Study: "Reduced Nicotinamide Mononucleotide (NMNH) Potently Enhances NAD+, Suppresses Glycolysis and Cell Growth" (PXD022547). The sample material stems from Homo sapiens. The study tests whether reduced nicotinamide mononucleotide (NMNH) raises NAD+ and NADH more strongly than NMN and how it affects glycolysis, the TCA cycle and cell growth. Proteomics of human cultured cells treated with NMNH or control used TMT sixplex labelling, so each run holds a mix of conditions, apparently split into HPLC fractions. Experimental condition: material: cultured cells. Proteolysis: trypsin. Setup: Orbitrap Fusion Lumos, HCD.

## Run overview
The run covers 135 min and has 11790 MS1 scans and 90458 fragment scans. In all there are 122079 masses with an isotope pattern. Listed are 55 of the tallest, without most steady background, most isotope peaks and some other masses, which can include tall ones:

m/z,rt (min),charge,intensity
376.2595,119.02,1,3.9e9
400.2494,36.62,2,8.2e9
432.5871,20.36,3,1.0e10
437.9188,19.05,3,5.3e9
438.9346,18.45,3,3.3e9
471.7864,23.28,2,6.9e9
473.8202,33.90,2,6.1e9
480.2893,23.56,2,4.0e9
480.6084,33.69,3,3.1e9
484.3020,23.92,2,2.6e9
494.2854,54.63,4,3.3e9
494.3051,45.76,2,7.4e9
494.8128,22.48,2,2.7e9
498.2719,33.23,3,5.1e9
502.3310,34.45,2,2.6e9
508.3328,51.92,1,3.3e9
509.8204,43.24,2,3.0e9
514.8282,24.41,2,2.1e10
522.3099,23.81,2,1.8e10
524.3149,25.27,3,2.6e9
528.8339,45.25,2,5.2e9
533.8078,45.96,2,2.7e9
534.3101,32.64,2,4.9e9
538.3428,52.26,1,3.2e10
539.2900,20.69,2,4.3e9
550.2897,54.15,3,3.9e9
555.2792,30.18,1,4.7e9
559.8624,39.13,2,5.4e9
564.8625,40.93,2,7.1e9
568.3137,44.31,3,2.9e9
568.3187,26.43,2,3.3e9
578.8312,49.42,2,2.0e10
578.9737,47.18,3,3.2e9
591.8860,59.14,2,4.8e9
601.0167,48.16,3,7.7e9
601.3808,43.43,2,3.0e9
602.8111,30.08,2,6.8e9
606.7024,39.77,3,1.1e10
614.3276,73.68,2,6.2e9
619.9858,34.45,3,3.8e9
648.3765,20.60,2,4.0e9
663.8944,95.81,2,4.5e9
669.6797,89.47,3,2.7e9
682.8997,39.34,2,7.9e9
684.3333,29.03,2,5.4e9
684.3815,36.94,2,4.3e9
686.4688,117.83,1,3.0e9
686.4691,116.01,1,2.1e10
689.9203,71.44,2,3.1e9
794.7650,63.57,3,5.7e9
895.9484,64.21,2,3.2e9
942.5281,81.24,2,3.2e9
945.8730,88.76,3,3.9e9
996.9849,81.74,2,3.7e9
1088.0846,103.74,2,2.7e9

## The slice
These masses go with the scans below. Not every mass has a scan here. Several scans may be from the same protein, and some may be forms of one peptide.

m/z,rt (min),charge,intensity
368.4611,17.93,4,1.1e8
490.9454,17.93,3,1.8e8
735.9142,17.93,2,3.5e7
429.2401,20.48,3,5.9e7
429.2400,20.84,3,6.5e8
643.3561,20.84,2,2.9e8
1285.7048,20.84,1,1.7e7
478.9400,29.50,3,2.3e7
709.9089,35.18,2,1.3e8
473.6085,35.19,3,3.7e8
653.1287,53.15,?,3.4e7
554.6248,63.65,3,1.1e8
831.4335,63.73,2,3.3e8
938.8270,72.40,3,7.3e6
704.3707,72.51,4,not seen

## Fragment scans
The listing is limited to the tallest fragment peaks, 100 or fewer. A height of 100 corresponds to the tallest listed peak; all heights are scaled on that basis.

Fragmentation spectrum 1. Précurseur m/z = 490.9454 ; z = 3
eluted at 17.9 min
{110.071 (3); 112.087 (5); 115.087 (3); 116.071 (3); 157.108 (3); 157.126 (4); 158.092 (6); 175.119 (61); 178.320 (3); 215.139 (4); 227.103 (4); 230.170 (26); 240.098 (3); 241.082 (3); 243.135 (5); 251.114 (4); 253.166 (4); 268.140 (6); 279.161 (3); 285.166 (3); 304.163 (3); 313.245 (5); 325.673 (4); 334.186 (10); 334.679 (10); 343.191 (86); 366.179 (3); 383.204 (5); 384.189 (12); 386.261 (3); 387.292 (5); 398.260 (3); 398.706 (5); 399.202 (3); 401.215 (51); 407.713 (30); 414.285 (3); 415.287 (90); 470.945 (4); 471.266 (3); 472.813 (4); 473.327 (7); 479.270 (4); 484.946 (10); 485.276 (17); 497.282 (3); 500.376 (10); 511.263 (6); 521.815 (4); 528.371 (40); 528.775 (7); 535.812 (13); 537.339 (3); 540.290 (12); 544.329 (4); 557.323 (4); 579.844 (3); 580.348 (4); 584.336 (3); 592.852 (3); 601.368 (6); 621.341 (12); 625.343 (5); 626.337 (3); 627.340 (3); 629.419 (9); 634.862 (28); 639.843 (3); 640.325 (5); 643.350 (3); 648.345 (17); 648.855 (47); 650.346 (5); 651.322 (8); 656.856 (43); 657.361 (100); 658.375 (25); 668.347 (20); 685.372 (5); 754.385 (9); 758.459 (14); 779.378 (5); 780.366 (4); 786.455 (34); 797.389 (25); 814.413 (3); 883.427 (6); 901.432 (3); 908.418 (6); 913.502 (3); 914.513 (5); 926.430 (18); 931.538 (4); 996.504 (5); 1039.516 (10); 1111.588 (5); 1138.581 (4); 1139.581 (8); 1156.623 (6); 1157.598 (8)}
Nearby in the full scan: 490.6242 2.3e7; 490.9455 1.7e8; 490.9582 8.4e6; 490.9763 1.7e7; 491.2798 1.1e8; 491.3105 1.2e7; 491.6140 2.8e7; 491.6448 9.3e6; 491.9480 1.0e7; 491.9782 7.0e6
Ions assigned:
y1: 175.12
y2: 304.16
y3: 401.22
y4(2+): 279.16
y5: 685.37
y5(2+): 343.19
y6: 814.41
y6(2+): 407.71
y8(2+): 528.78
b2: 415.29
b3: 528.37
b5: 786.46
b6: 914.51
b7(2+): 535.81
b8(2+): 584.34
b9(2+): 648.86
y1-H2O: 157.11
y1-NH3: 158.09
y3-H2O: 383.20
y3-NH3: 384.19
y4-NH3: 540.29
y5-NH3: 668.35
y5-H2O(2+): 334.19
y5-NH3(2+): 334.68
y6-NH3: 797.39
y6-H2O(2+): 398.71
y6-NH3(2+): 399.20
y7-NH3: 926.43
y8-NH3: 1039.52
b2-NH3: 398.26
a2: 387.29
a3: 500.38
a5: 758.46
precursor-H2O(3+): 484.95
precursor-NH3(3+): 485.28
LE-CO internal: 215.14
PE internal: 227.10
LE internal: 243.14
QR internal: 285.17
EQRP internal: 511.26
immonium R-NH3: 112.09
cleaved tag: 230.17
Possible peptides:
* GK[TMT6plex]LEEQRPER - near certain

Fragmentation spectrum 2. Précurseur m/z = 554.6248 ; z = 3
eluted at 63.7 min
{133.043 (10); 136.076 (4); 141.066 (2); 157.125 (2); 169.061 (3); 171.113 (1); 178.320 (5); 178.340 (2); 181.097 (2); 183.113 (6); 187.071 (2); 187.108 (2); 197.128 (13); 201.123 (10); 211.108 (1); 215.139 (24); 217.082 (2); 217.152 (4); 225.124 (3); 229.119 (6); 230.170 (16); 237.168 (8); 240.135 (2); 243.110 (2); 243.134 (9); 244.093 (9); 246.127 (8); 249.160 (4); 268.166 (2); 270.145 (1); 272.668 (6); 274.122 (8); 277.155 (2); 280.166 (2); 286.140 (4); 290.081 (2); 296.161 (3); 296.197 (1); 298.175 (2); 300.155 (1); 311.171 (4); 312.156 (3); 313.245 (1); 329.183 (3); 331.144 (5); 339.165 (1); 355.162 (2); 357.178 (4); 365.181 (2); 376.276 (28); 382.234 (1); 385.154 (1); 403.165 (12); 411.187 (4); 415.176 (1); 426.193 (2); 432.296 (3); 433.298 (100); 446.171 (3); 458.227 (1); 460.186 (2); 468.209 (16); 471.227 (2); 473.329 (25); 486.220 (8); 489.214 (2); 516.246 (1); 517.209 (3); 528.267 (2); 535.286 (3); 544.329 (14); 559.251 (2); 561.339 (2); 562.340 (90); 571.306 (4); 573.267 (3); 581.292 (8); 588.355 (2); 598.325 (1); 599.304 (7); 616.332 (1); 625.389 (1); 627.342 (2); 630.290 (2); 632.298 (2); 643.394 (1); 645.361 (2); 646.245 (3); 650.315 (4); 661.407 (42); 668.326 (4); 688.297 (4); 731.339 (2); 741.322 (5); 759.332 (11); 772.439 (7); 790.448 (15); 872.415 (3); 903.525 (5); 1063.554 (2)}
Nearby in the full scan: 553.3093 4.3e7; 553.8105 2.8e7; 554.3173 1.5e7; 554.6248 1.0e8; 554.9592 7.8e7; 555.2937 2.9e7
Ions assigned:
y1: 376.28
y2: 433.30
y2(2+): 217.15
y3: 562.34
y4: 661.41
y5: 790.45
b2: 243.13
b5: 486.22
b6: 599.30
b7: 759.33
b8: 872.42
y3-H2O: 544.33
y3-H2O(2+): 272.67
y4-H2O: 643.39
y5-H2O: 772.44
b2-H2O: 225.12
b3-H2O: 296.16
b4-H2O: 411.19
b5-H2O: 468.21
b6-H2O: 581.29
b7-H2O: 741.32
a2: 215.14
a5: 458.23
a6: 571.31
a7: 731.34
GL internal: 171.11
AD internal: 187.07
EV-CO internal: 201.12
EV-H2O internal: 211.11
EV internal: 229.12
ADG internal: 244.09
LC[Carbamidomethyl]-CO internal: 246.13
LC[Carbamidomethyl] internal: 274.12
DGL internal: 286.14
IAD internal: 300.16
GLC[Carbamidomethyl] internal: 331.14
IADG internal: 357.18
C[Carbamidomethyl]LE-H2O internal: 385.15
C[Carbamidomethyl]LE internal: 403.17
DGLC[Carbamidomethyl] internal: 446.17
LC[Carbamidomethyl]LE internal: 516.25
immonium C(cam): 133.04
cleaved tag: 230.17
Possible peptides:
* EIADGLC[Carbamidomethyl]LEVEGK[TMT6plex] - near certain

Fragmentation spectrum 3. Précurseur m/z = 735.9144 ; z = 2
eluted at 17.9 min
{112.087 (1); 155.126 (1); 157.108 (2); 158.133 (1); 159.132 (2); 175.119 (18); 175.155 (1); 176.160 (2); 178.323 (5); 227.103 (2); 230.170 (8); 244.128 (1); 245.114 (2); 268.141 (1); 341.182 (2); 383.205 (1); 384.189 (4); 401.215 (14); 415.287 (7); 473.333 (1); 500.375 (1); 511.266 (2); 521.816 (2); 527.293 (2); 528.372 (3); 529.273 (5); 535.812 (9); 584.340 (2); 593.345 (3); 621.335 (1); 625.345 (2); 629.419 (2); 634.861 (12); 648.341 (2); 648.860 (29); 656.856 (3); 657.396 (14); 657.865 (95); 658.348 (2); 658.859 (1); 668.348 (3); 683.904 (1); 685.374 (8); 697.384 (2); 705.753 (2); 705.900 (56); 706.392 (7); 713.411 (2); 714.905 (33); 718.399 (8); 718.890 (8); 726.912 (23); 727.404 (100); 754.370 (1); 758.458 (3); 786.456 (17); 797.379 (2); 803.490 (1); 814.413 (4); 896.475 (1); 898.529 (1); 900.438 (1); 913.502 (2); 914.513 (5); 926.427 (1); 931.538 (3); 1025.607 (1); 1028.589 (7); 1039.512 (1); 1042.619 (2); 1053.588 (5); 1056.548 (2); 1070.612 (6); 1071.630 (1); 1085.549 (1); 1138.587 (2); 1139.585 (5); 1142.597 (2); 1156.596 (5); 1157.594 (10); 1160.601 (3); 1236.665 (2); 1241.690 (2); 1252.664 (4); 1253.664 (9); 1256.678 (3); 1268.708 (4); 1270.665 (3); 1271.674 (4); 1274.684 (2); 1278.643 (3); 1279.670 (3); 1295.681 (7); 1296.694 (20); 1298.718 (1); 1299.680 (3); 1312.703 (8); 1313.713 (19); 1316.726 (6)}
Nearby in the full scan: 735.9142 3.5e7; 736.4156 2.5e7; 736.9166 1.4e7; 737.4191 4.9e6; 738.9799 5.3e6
The same neutral mass as scan 1, at another charge and at about the same time. The peaks in common include that scan's b6, b7(2+), b8(2+), b9(2+), y1, y3, y5 and y6.
Ions assigned:
y1: 175.12
y3: 401.22
y5: 685.37
y6: 814.41
y8: 1056.55
b2: 415.29
b3: 528.37
b5: 786.46
b6: 914.51
b7: 1070.61
b7(2+): 535.81
b8(2+): 584.34
b9: 1296.69
b9(2+): 648.86
y1-H2O: 157.11
y3-H2O: 383.21
y3-NH3: 384.19
y5-NH3: 668.35
y6-NH3: 797.38
y7-NH3: 926.43
y8-NH3: 1039.51
b7-NH3: 1053.59
b7-NH3(2+): 527.29
b9-NH3: 1279.67
a3: 500.38
a5: 758.46
a7: 1042.62
a9: 1268.71
precursor-H2O(2+): 726.91
precursor-NH3(2+): 727.40
PE internal: 227.10
EQRP internal: 511.27
immonium R-NH3: 112.09
cleaved tag: 230.17
Possible peptides:
* GK[TMT6plex]LEEQRPER - near certain

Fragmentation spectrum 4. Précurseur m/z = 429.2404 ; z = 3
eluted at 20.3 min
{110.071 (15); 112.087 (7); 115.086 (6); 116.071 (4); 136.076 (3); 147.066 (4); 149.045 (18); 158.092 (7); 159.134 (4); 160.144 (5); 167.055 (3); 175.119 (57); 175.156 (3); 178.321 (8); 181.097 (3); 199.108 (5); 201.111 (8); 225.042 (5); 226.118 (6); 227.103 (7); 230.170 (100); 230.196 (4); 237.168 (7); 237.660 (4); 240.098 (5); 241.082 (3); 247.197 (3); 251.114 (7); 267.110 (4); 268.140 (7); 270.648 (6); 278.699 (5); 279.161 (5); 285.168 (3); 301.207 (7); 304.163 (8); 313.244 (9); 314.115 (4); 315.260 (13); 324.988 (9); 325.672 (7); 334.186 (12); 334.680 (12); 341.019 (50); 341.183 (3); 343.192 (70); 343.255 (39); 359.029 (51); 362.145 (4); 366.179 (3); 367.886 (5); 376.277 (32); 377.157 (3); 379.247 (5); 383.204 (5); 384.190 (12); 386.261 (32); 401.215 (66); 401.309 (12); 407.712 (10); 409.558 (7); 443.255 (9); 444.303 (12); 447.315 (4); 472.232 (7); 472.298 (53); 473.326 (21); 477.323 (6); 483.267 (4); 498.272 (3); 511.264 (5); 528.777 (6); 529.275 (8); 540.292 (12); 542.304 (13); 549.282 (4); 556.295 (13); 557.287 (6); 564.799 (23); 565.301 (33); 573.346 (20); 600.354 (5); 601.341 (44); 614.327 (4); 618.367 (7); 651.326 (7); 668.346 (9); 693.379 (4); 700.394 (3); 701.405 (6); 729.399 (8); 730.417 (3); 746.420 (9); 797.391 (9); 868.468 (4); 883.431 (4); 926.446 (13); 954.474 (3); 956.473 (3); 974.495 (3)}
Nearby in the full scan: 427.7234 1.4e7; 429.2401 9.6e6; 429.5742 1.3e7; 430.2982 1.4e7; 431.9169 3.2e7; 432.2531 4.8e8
Compared with scan 3, the neutral mass is about 185.11 Da lighter. The peaks in common include that scan's y1 and y3. Shifted by that mass, divided by the ion's charge: scan 3's b3 to 343.26 (b1 here), b5 to 601.34 (b3 here), b6 to 729.40 (b4 here), b7(2+) to 443.26 (b5(2+) here), b9(2+) to 556.30 (b7(2+) here).
Ions assigned:
y1: 175.12
y2: 304.16
y3: 401.22
y3(2+): 201.11
y4(2+): 279.16
y5(2+): 343.19
y6(2+): 407.71
y7(2+): 472.23
b1: 343.26
b2: 472.30
b3: 601.34
b4: 729.40
b5(2+): 443.26
b7(2+): 556.30
y1-NH3: 158.09
y3-H2O: 383.20
y3-NH3: 384.19
y4-NH3: 540.29
y4-NH3(2+): 270.65
y5-NH3: 668.35
y5-H2O(2+): 334.19
y5-NH3(2+): 334.68
y6-NH3: 797.39
b5-NH3: 868.47
b6-NH3(2+): 483.27
a1: 315.26
a2: 444.30
a3: 573.35
a4: 701.41
PE-CO internal: 199.11
PE internal: 227.10
QR internal: 285.17
EQRP internal: 511.26
immonium R-NH3: 112.09
cleaved tag: 230.17
Possible peptides:
* [TMT6plex]-LEEQRPER - near certain

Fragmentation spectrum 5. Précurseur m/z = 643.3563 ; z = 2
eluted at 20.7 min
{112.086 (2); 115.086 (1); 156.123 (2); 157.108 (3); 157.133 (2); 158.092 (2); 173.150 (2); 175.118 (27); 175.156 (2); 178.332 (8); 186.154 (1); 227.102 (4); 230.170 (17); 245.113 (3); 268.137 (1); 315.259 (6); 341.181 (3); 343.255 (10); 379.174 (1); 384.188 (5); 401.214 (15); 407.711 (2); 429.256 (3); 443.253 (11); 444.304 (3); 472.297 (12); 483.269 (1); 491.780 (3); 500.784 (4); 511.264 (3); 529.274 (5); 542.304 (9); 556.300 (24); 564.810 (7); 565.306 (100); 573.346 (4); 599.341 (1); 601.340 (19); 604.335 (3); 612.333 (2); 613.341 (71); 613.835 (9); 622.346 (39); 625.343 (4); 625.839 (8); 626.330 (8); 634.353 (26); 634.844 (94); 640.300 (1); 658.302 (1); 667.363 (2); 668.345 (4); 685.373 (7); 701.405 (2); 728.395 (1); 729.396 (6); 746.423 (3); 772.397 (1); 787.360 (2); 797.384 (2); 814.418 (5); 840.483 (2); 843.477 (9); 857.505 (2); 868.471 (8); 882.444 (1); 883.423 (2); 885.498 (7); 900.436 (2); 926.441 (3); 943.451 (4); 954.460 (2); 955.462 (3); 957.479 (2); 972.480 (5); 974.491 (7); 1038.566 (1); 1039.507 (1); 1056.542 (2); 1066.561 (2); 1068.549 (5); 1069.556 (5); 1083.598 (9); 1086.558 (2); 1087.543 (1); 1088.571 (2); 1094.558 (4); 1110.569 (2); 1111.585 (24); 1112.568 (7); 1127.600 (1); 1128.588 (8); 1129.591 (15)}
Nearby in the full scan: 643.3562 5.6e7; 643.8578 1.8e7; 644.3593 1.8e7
Same neutral mass as scan 4, at another charge and at about the same time. Recurring here: scan 4's b2, b3, b4, b5(2+), b7(2+), y1, y3 and y6(2+).
Ions assigned:
y1: 175.12
y3: 401.21
y5: 685.37
y6: 814.42
y6(2+): 407.71
y7: 943.45
b1: 343.26
b2: 472.30
b3: 601.34
b4: 729.40
b5: 885.50
b5(2+): 443.25
b6(2+): 491.78
b7: 1111.59
b7(2+): 556.30
y1-H2O: 157.11
y1-NH3: 158.09
y3-NH3: 384.19
y5-H2O: 667.36
y5-NH3: 668.35
y6-NH3: 797.38
b5-NH3: 868.47
b6-NH3(2+): 483.27
b7-NH3: 1094.56
a1: 315.26
a2: 444.30
a3: 573.35
a4: 701.41
a5: 857.51
a7: 1083.60
precursor-H2O(2+): 634.35
precursor-NH3(2+): 634.84
PE internal: 227.10
EQRP internal: 511.26
immonium R-NH3: 112.09
cleaved tag: 230.17
Possible peptides:
* [TMT6plex]-LEEQRPER - near certain

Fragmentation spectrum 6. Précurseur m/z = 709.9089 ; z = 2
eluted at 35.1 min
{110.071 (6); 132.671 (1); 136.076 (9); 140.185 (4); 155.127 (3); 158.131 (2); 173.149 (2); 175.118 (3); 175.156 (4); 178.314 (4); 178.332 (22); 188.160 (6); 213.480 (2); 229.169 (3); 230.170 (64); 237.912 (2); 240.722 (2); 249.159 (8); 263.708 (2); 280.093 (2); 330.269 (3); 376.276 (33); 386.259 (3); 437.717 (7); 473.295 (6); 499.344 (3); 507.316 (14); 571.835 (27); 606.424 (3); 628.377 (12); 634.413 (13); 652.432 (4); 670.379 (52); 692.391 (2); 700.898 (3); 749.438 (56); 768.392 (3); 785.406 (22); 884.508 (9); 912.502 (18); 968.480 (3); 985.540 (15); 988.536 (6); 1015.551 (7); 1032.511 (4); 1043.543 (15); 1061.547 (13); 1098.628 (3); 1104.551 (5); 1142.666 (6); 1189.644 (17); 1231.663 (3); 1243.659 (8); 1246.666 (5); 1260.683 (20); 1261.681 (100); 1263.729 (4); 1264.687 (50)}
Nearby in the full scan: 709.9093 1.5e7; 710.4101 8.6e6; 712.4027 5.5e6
Ions assigned:
y1: 376.28
y2: 507.32
y3: 670.38
y4: 785.41
y5: 1142.67
y5(2+): 571.84
y6(2+): 628.38
b3: 634.41
b4: 749.44
b5: 912.50
b6: 1043.54
a2: 249.16
a5: 884.51
a6: 1015.55
precursor-H2O(2+): 700.90
K[TMT6plex]D internal: 473.30
immonium Y: 136.08
cleaved tag: 230.17
Possible peptides:
* YIK[TMT6plex]DYMK[TMT6plex] - near certain

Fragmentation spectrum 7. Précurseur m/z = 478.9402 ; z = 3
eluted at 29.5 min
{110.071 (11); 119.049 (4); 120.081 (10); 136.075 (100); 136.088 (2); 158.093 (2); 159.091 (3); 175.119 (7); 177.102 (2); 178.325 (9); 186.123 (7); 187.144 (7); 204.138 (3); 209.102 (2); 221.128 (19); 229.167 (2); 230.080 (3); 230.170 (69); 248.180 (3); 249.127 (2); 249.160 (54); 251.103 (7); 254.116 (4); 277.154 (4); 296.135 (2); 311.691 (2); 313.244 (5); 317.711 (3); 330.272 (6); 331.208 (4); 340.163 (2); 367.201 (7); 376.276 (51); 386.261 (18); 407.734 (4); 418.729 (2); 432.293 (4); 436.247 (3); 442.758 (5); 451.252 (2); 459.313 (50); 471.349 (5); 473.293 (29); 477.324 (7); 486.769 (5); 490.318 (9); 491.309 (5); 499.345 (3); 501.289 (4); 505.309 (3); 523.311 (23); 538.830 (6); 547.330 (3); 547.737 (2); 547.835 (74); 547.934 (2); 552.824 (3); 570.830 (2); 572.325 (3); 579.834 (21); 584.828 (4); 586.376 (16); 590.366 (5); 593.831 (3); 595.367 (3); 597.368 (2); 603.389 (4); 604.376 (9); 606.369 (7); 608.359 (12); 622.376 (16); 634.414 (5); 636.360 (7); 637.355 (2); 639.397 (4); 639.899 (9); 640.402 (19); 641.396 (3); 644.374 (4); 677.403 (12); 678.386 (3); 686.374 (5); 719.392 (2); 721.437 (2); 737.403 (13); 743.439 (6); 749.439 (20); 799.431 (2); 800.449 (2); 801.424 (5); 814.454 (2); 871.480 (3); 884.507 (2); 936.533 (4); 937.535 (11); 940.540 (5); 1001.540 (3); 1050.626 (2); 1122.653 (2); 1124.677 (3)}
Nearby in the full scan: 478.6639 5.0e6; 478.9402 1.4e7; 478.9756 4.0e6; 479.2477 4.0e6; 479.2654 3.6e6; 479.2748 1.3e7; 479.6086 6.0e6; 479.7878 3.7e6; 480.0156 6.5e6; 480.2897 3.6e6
Against scan 6, this peptide measures about 16.00 Da heavier. Shared peaks include that scan's b3, b4 and y1. Shifted by that mass, divided by the ion's charge: scan 6's y2 to 523.31, y3 to 686.37, y5(2+) to 579.83.
Ions assigned:
y1: 376.28
y2: 523.31
y3: 686.37
y5(2+): 579.83
b2: 277.15
b3: 634.41
b3(2+): 317.71
b4: 749.44
y2-CH4SO: 459.31
y3-CH4SO: 622.38
y4-CH4SO: 737.40
y5-CH4SO(2+): 547.84
y5-H2O(2+): 570.83
a2: 249.16
IK[TMT6plex]D internal: 586.38
K[TMT6plex]DY internal: 636.36
immonium Y: 136.08
cleaved tag: 230.17
Possible peptides:
* YIK[TMT6plex]DYM[Oxidation]K[TMT6plex] - very likely

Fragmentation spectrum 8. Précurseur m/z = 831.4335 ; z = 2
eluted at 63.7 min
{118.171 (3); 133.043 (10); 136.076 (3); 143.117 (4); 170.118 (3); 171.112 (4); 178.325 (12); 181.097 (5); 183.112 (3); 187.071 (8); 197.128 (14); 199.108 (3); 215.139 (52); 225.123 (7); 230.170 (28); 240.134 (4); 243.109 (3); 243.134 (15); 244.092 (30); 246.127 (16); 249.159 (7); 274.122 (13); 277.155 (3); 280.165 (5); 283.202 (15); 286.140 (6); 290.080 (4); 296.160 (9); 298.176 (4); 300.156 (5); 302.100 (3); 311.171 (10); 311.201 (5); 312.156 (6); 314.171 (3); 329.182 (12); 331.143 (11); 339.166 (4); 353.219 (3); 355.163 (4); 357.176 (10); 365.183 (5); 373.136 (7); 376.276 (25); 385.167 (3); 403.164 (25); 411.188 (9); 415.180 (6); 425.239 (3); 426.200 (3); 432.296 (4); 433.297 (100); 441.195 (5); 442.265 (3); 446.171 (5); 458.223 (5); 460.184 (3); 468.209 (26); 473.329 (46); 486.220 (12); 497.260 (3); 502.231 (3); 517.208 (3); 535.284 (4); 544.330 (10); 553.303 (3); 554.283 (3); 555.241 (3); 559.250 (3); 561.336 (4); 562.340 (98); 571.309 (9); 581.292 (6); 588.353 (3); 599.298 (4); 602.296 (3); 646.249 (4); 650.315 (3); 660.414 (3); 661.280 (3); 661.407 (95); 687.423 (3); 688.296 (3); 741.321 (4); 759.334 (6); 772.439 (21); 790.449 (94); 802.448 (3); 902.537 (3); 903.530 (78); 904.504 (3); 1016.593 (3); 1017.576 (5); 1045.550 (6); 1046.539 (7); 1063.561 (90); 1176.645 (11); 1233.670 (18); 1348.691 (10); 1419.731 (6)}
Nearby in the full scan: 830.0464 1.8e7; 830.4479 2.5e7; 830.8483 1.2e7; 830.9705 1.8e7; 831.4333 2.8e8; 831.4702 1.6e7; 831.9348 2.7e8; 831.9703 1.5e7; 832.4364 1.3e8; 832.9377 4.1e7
Same neutral mass as scan 2, in a different charge state and at about the same time. Shared peaks include that scan's b5, b6, b7, y1, y2, y3, y4 and y5.
Ions assigned:
y1: 376.28
y2: 433.30
y3: 562.34
y4: 661.41
y5: 790.45
y6: 903.53
y7: 1063.56
y8: 1176.65
y9: 1233.67
y10: 1348.69
y11: 1419.73
b2: 243.13
b3: 314.17
b5: 486.22
b6: 599.30
b7: 759.33
y3-H2O: 544.33
y5-H2O: 772.44
y7-H2O: 1045.55
y7-NH3: 1046.54
b2-H2O: 225.12
b3-H2O: 296.16
b4-H2O: 411.19
b5-H2O: 468.21
b6-H2O: 581.29
b7-H2O: 741.32
a2: 215.14
a5: 458.22
a6: 571.31
GL-CO internal: 143.12
GL internal: 171.11
AD internal: 187.07
ADG internal: 244.09
LC[Carbamidomethyl]-CO internal: 246.13
LC[Carbamidomethyl] internal: 274.12
DGL internal: 286.14
IAD internal: 300.16
GLC[Carbamidomethyl] internal: 331.14
IADG internal: 357.18
C[Carbamidomethyl]LE internal: 403.16
EVEG internal: 415.18
DGLC[Carbamidomethyl] internal: 446.17
C[Carbamidomethyl]LEV internal: 502.23
immonium C(cam): 133.04
cleaved tag: 230.17
Possible peptides:
* EIADGLC[Carbamidomethyl]LEVEGK[TMT6plex] - near certain

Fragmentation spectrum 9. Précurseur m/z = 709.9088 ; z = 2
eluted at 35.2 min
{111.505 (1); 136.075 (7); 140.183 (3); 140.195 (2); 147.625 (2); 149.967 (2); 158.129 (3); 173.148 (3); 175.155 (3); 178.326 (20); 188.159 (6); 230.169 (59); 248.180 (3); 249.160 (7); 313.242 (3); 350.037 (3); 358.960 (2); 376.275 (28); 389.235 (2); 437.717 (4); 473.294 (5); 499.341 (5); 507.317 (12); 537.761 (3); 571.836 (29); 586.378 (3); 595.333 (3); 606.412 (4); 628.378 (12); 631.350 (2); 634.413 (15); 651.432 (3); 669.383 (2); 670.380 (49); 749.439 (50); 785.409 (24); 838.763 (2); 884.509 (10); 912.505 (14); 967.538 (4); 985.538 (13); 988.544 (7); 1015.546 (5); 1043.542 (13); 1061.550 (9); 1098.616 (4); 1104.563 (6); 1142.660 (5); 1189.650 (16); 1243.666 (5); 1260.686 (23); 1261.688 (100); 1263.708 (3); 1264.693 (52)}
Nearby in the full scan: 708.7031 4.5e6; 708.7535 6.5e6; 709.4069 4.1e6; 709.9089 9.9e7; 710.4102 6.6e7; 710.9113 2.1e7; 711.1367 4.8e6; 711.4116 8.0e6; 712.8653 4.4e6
The same precursor as scan 6 and at about the same time. Recurring here: scan 6's b6, y1, y2, y3, y4, y5, y5(2+) and y6(2+).
Ions assigned:
y1: 376.28
y2: 507.32
y3: 670.38
y4: 785.41
y5: 1142.66
y5(2+): 571.84
y6(2+): 628.38
b3: 634.41
b4: 749.44
b5: 912.51
b6: 1043.54
a2: 249.16
a3: 606.41
a5: 884.51
a6: 1015.55
IK[TMT6plex]D internal: 586.38
immonium Y: 136.08
cleaved tag: 230.17
Possible peptides:
* YIK[TMT6plex]DYMK[TMT6plex] - near certain

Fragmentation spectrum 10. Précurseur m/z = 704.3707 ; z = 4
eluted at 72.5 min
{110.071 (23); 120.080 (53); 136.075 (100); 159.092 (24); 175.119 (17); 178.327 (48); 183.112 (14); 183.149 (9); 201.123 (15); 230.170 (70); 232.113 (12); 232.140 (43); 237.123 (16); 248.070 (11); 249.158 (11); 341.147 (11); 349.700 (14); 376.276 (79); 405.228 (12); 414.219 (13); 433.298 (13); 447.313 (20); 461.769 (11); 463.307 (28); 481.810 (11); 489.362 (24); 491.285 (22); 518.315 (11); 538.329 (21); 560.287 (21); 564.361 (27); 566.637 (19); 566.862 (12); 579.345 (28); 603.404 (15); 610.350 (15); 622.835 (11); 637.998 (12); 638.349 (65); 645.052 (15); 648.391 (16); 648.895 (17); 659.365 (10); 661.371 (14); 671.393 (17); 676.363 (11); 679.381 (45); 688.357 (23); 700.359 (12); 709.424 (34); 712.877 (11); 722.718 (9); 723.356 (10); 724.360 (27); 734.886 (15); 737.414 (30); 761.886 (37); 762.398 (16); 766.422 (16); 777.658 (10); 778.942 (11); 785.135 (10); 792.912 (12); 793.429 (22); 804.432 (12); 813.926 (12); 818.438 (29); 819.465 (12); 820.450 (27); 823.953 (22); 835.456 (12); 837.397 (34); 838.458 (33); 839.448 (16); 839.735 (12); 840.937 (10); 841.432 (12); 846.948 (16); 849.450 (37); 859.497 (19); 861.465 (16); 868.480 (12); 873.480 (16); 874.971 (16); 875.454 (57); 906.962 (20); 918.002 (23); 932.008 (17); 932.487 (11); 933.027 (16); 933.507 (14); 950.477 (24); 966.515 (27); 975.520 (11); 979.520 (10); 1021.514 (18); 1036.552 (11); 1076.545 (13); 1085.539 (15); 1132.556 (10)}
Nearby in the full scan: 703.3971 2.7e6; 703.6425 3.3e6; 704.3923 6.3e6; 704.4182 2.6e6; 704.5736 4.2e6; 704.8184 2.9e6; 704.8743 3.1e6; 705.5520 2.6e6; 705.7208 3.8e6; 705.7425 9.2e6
Ions assigned:
y1: 376.28
y2: 463.31
y3: 564.36
y4: 679.38
b7(2+): 622.84
b8(2+): 688.36
b9(2+): 761.89
b10(2+): 818.44
b11(2+): 846.95
b12(2+): 875.45
b13(2+): 932.01
b14(2+): 975.52
y4-H2O: 661.37
y10-NH3(2+): 638.35
b14-H2O(2+): 966.52
immonium F: 120.08
immonium W: 159.09
cleaved tag: 230.17
Possible peptides:
* [TMT6plex]-NQQDDGK[TMT6plex]MFIGGLSWDTSK[TMT6plex] - near certain

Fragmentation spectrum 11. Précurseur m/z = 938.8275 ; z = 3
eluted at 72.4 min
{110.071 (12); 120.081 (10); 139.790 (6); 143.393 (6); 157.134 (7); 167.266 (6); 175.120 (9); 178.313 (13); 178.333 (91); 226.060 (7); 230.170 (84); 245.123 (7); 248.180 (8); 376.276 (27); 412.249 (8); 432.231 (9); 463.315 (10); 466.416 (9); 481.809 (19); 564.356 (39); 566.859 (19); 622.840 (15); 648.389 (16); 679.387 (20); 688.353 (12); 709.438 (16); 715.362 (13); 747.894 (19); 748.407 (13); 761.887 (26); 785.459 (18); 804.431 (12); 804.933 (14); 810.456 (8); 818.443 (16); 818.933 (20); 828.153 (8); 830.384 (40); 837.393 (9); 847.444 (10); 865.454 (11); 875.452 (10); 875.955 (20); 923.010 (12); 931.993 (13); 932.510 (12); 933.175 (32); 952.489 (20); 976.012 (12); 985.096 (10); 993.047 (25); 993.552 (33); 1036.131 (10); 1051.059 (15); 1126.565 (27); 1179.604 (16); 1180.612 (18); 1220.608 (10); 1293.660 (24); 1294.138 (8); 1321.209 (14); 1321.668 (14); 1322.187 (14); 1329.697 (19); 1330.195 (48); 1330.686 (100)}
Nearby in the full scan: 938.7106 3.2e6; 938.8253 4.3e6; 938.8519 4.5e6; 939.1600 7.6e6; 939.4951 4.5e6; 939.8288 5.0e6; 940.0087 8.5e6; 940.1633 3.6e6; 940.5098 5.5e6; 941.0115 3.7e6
The same neutral mass as scan 10, in a different charge state and at about the same time. Recurring here: that scan's b9(2+), b10(2+), b12(2+), b13(2+), y1, y2, y3 and y4.
Ions assigned:
y1: 376.28
y2: 463.32
y3: 564.36
y4: 679.39
y5: 865.45
y6: 952.49
y9: 1179.60
y14(2+): 993.05
b4: 715.36
b5: 830.38
b7(2+): 622.84
b8(2+): 688.35
b9(2+): 761.89
b10(2+): 818.44
b12(2+): 875.45
b13(2+): 931.99
y5-H2O: 847.44
immonium F: 120.08
cleaved tag: 230.17
b12(2+)+i: 875.96
y14(2+)+i: 993.55
y9+i: 1180.61
Possible peptides:
* [TMT6plex]-NQQDDGK[TMT6plex]MFIGGLSWDTSK[TMT6plex] - near certain

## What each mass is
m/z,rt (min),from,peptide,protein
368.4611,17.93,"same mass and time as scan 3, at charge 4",GK[TMT6plex]LEEQRPER,TPT1
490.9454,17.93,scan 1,GK[TMT6plex]LEEQRPER,TPT1
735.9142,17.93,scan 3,GK[TMT6plex]LEEQRPER,TPT1
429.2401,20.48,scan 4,[TMT6plex]-LEEQRPER,TPT1 (or a close relative)
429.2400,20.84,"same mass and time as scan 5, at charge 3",[TMT6plex]-LEEQRPER,TPT1 (or a close relative)
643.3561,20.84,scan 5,[TMT6plex]-LEEQRPER,TPT1 (or a close relative)
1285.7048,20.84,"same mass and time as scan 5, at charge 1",[TMT6plex]-LEEQRPER,TPT1 (or a close relative)
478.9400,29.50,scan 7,YIK[TMT6plex]DYM[Oxidation]K[TMT6plex],TPT1 (or a close relative)
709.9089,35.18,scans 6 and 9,YIK[TMT6plex]DYMK[TMT6plex],TPT1 (or a close relative)
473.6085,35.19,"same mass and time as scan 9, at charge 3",YIK[TMT6plex]DYMK[TMT6plex],TPT1 (or a close relative)
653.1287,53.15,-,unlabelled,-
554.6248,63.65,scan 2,EIADGLC[Carbamidomethyl]LEVEGK[TMT6plex],TPT1
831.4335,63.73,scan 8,EIADGLC[Carbamidomethyl]LEVEGK[TMT6plex],TPT1
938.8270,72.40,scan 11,[TMT6plex]-NQQDDGK[TMT6plex]MFIGGLSWDTSK[TMT6plex],HNRNPDL
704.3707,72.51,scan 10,[TMT6plex]-NQQDDGK[TMT6plex]MFIGGLSWDTSK[TMT6plex],HNRNPDL

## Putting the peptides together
- Scans 1, 2, 3, 4, 5, 6, 7, 8 and 9: 4 peptides of Translationally-controlled tumor protein (TPT1, P13693). These scans cover residues 22-34, 91-97 and 101-110 of its 172 residues. 2 of the peptides could also come from a close relative.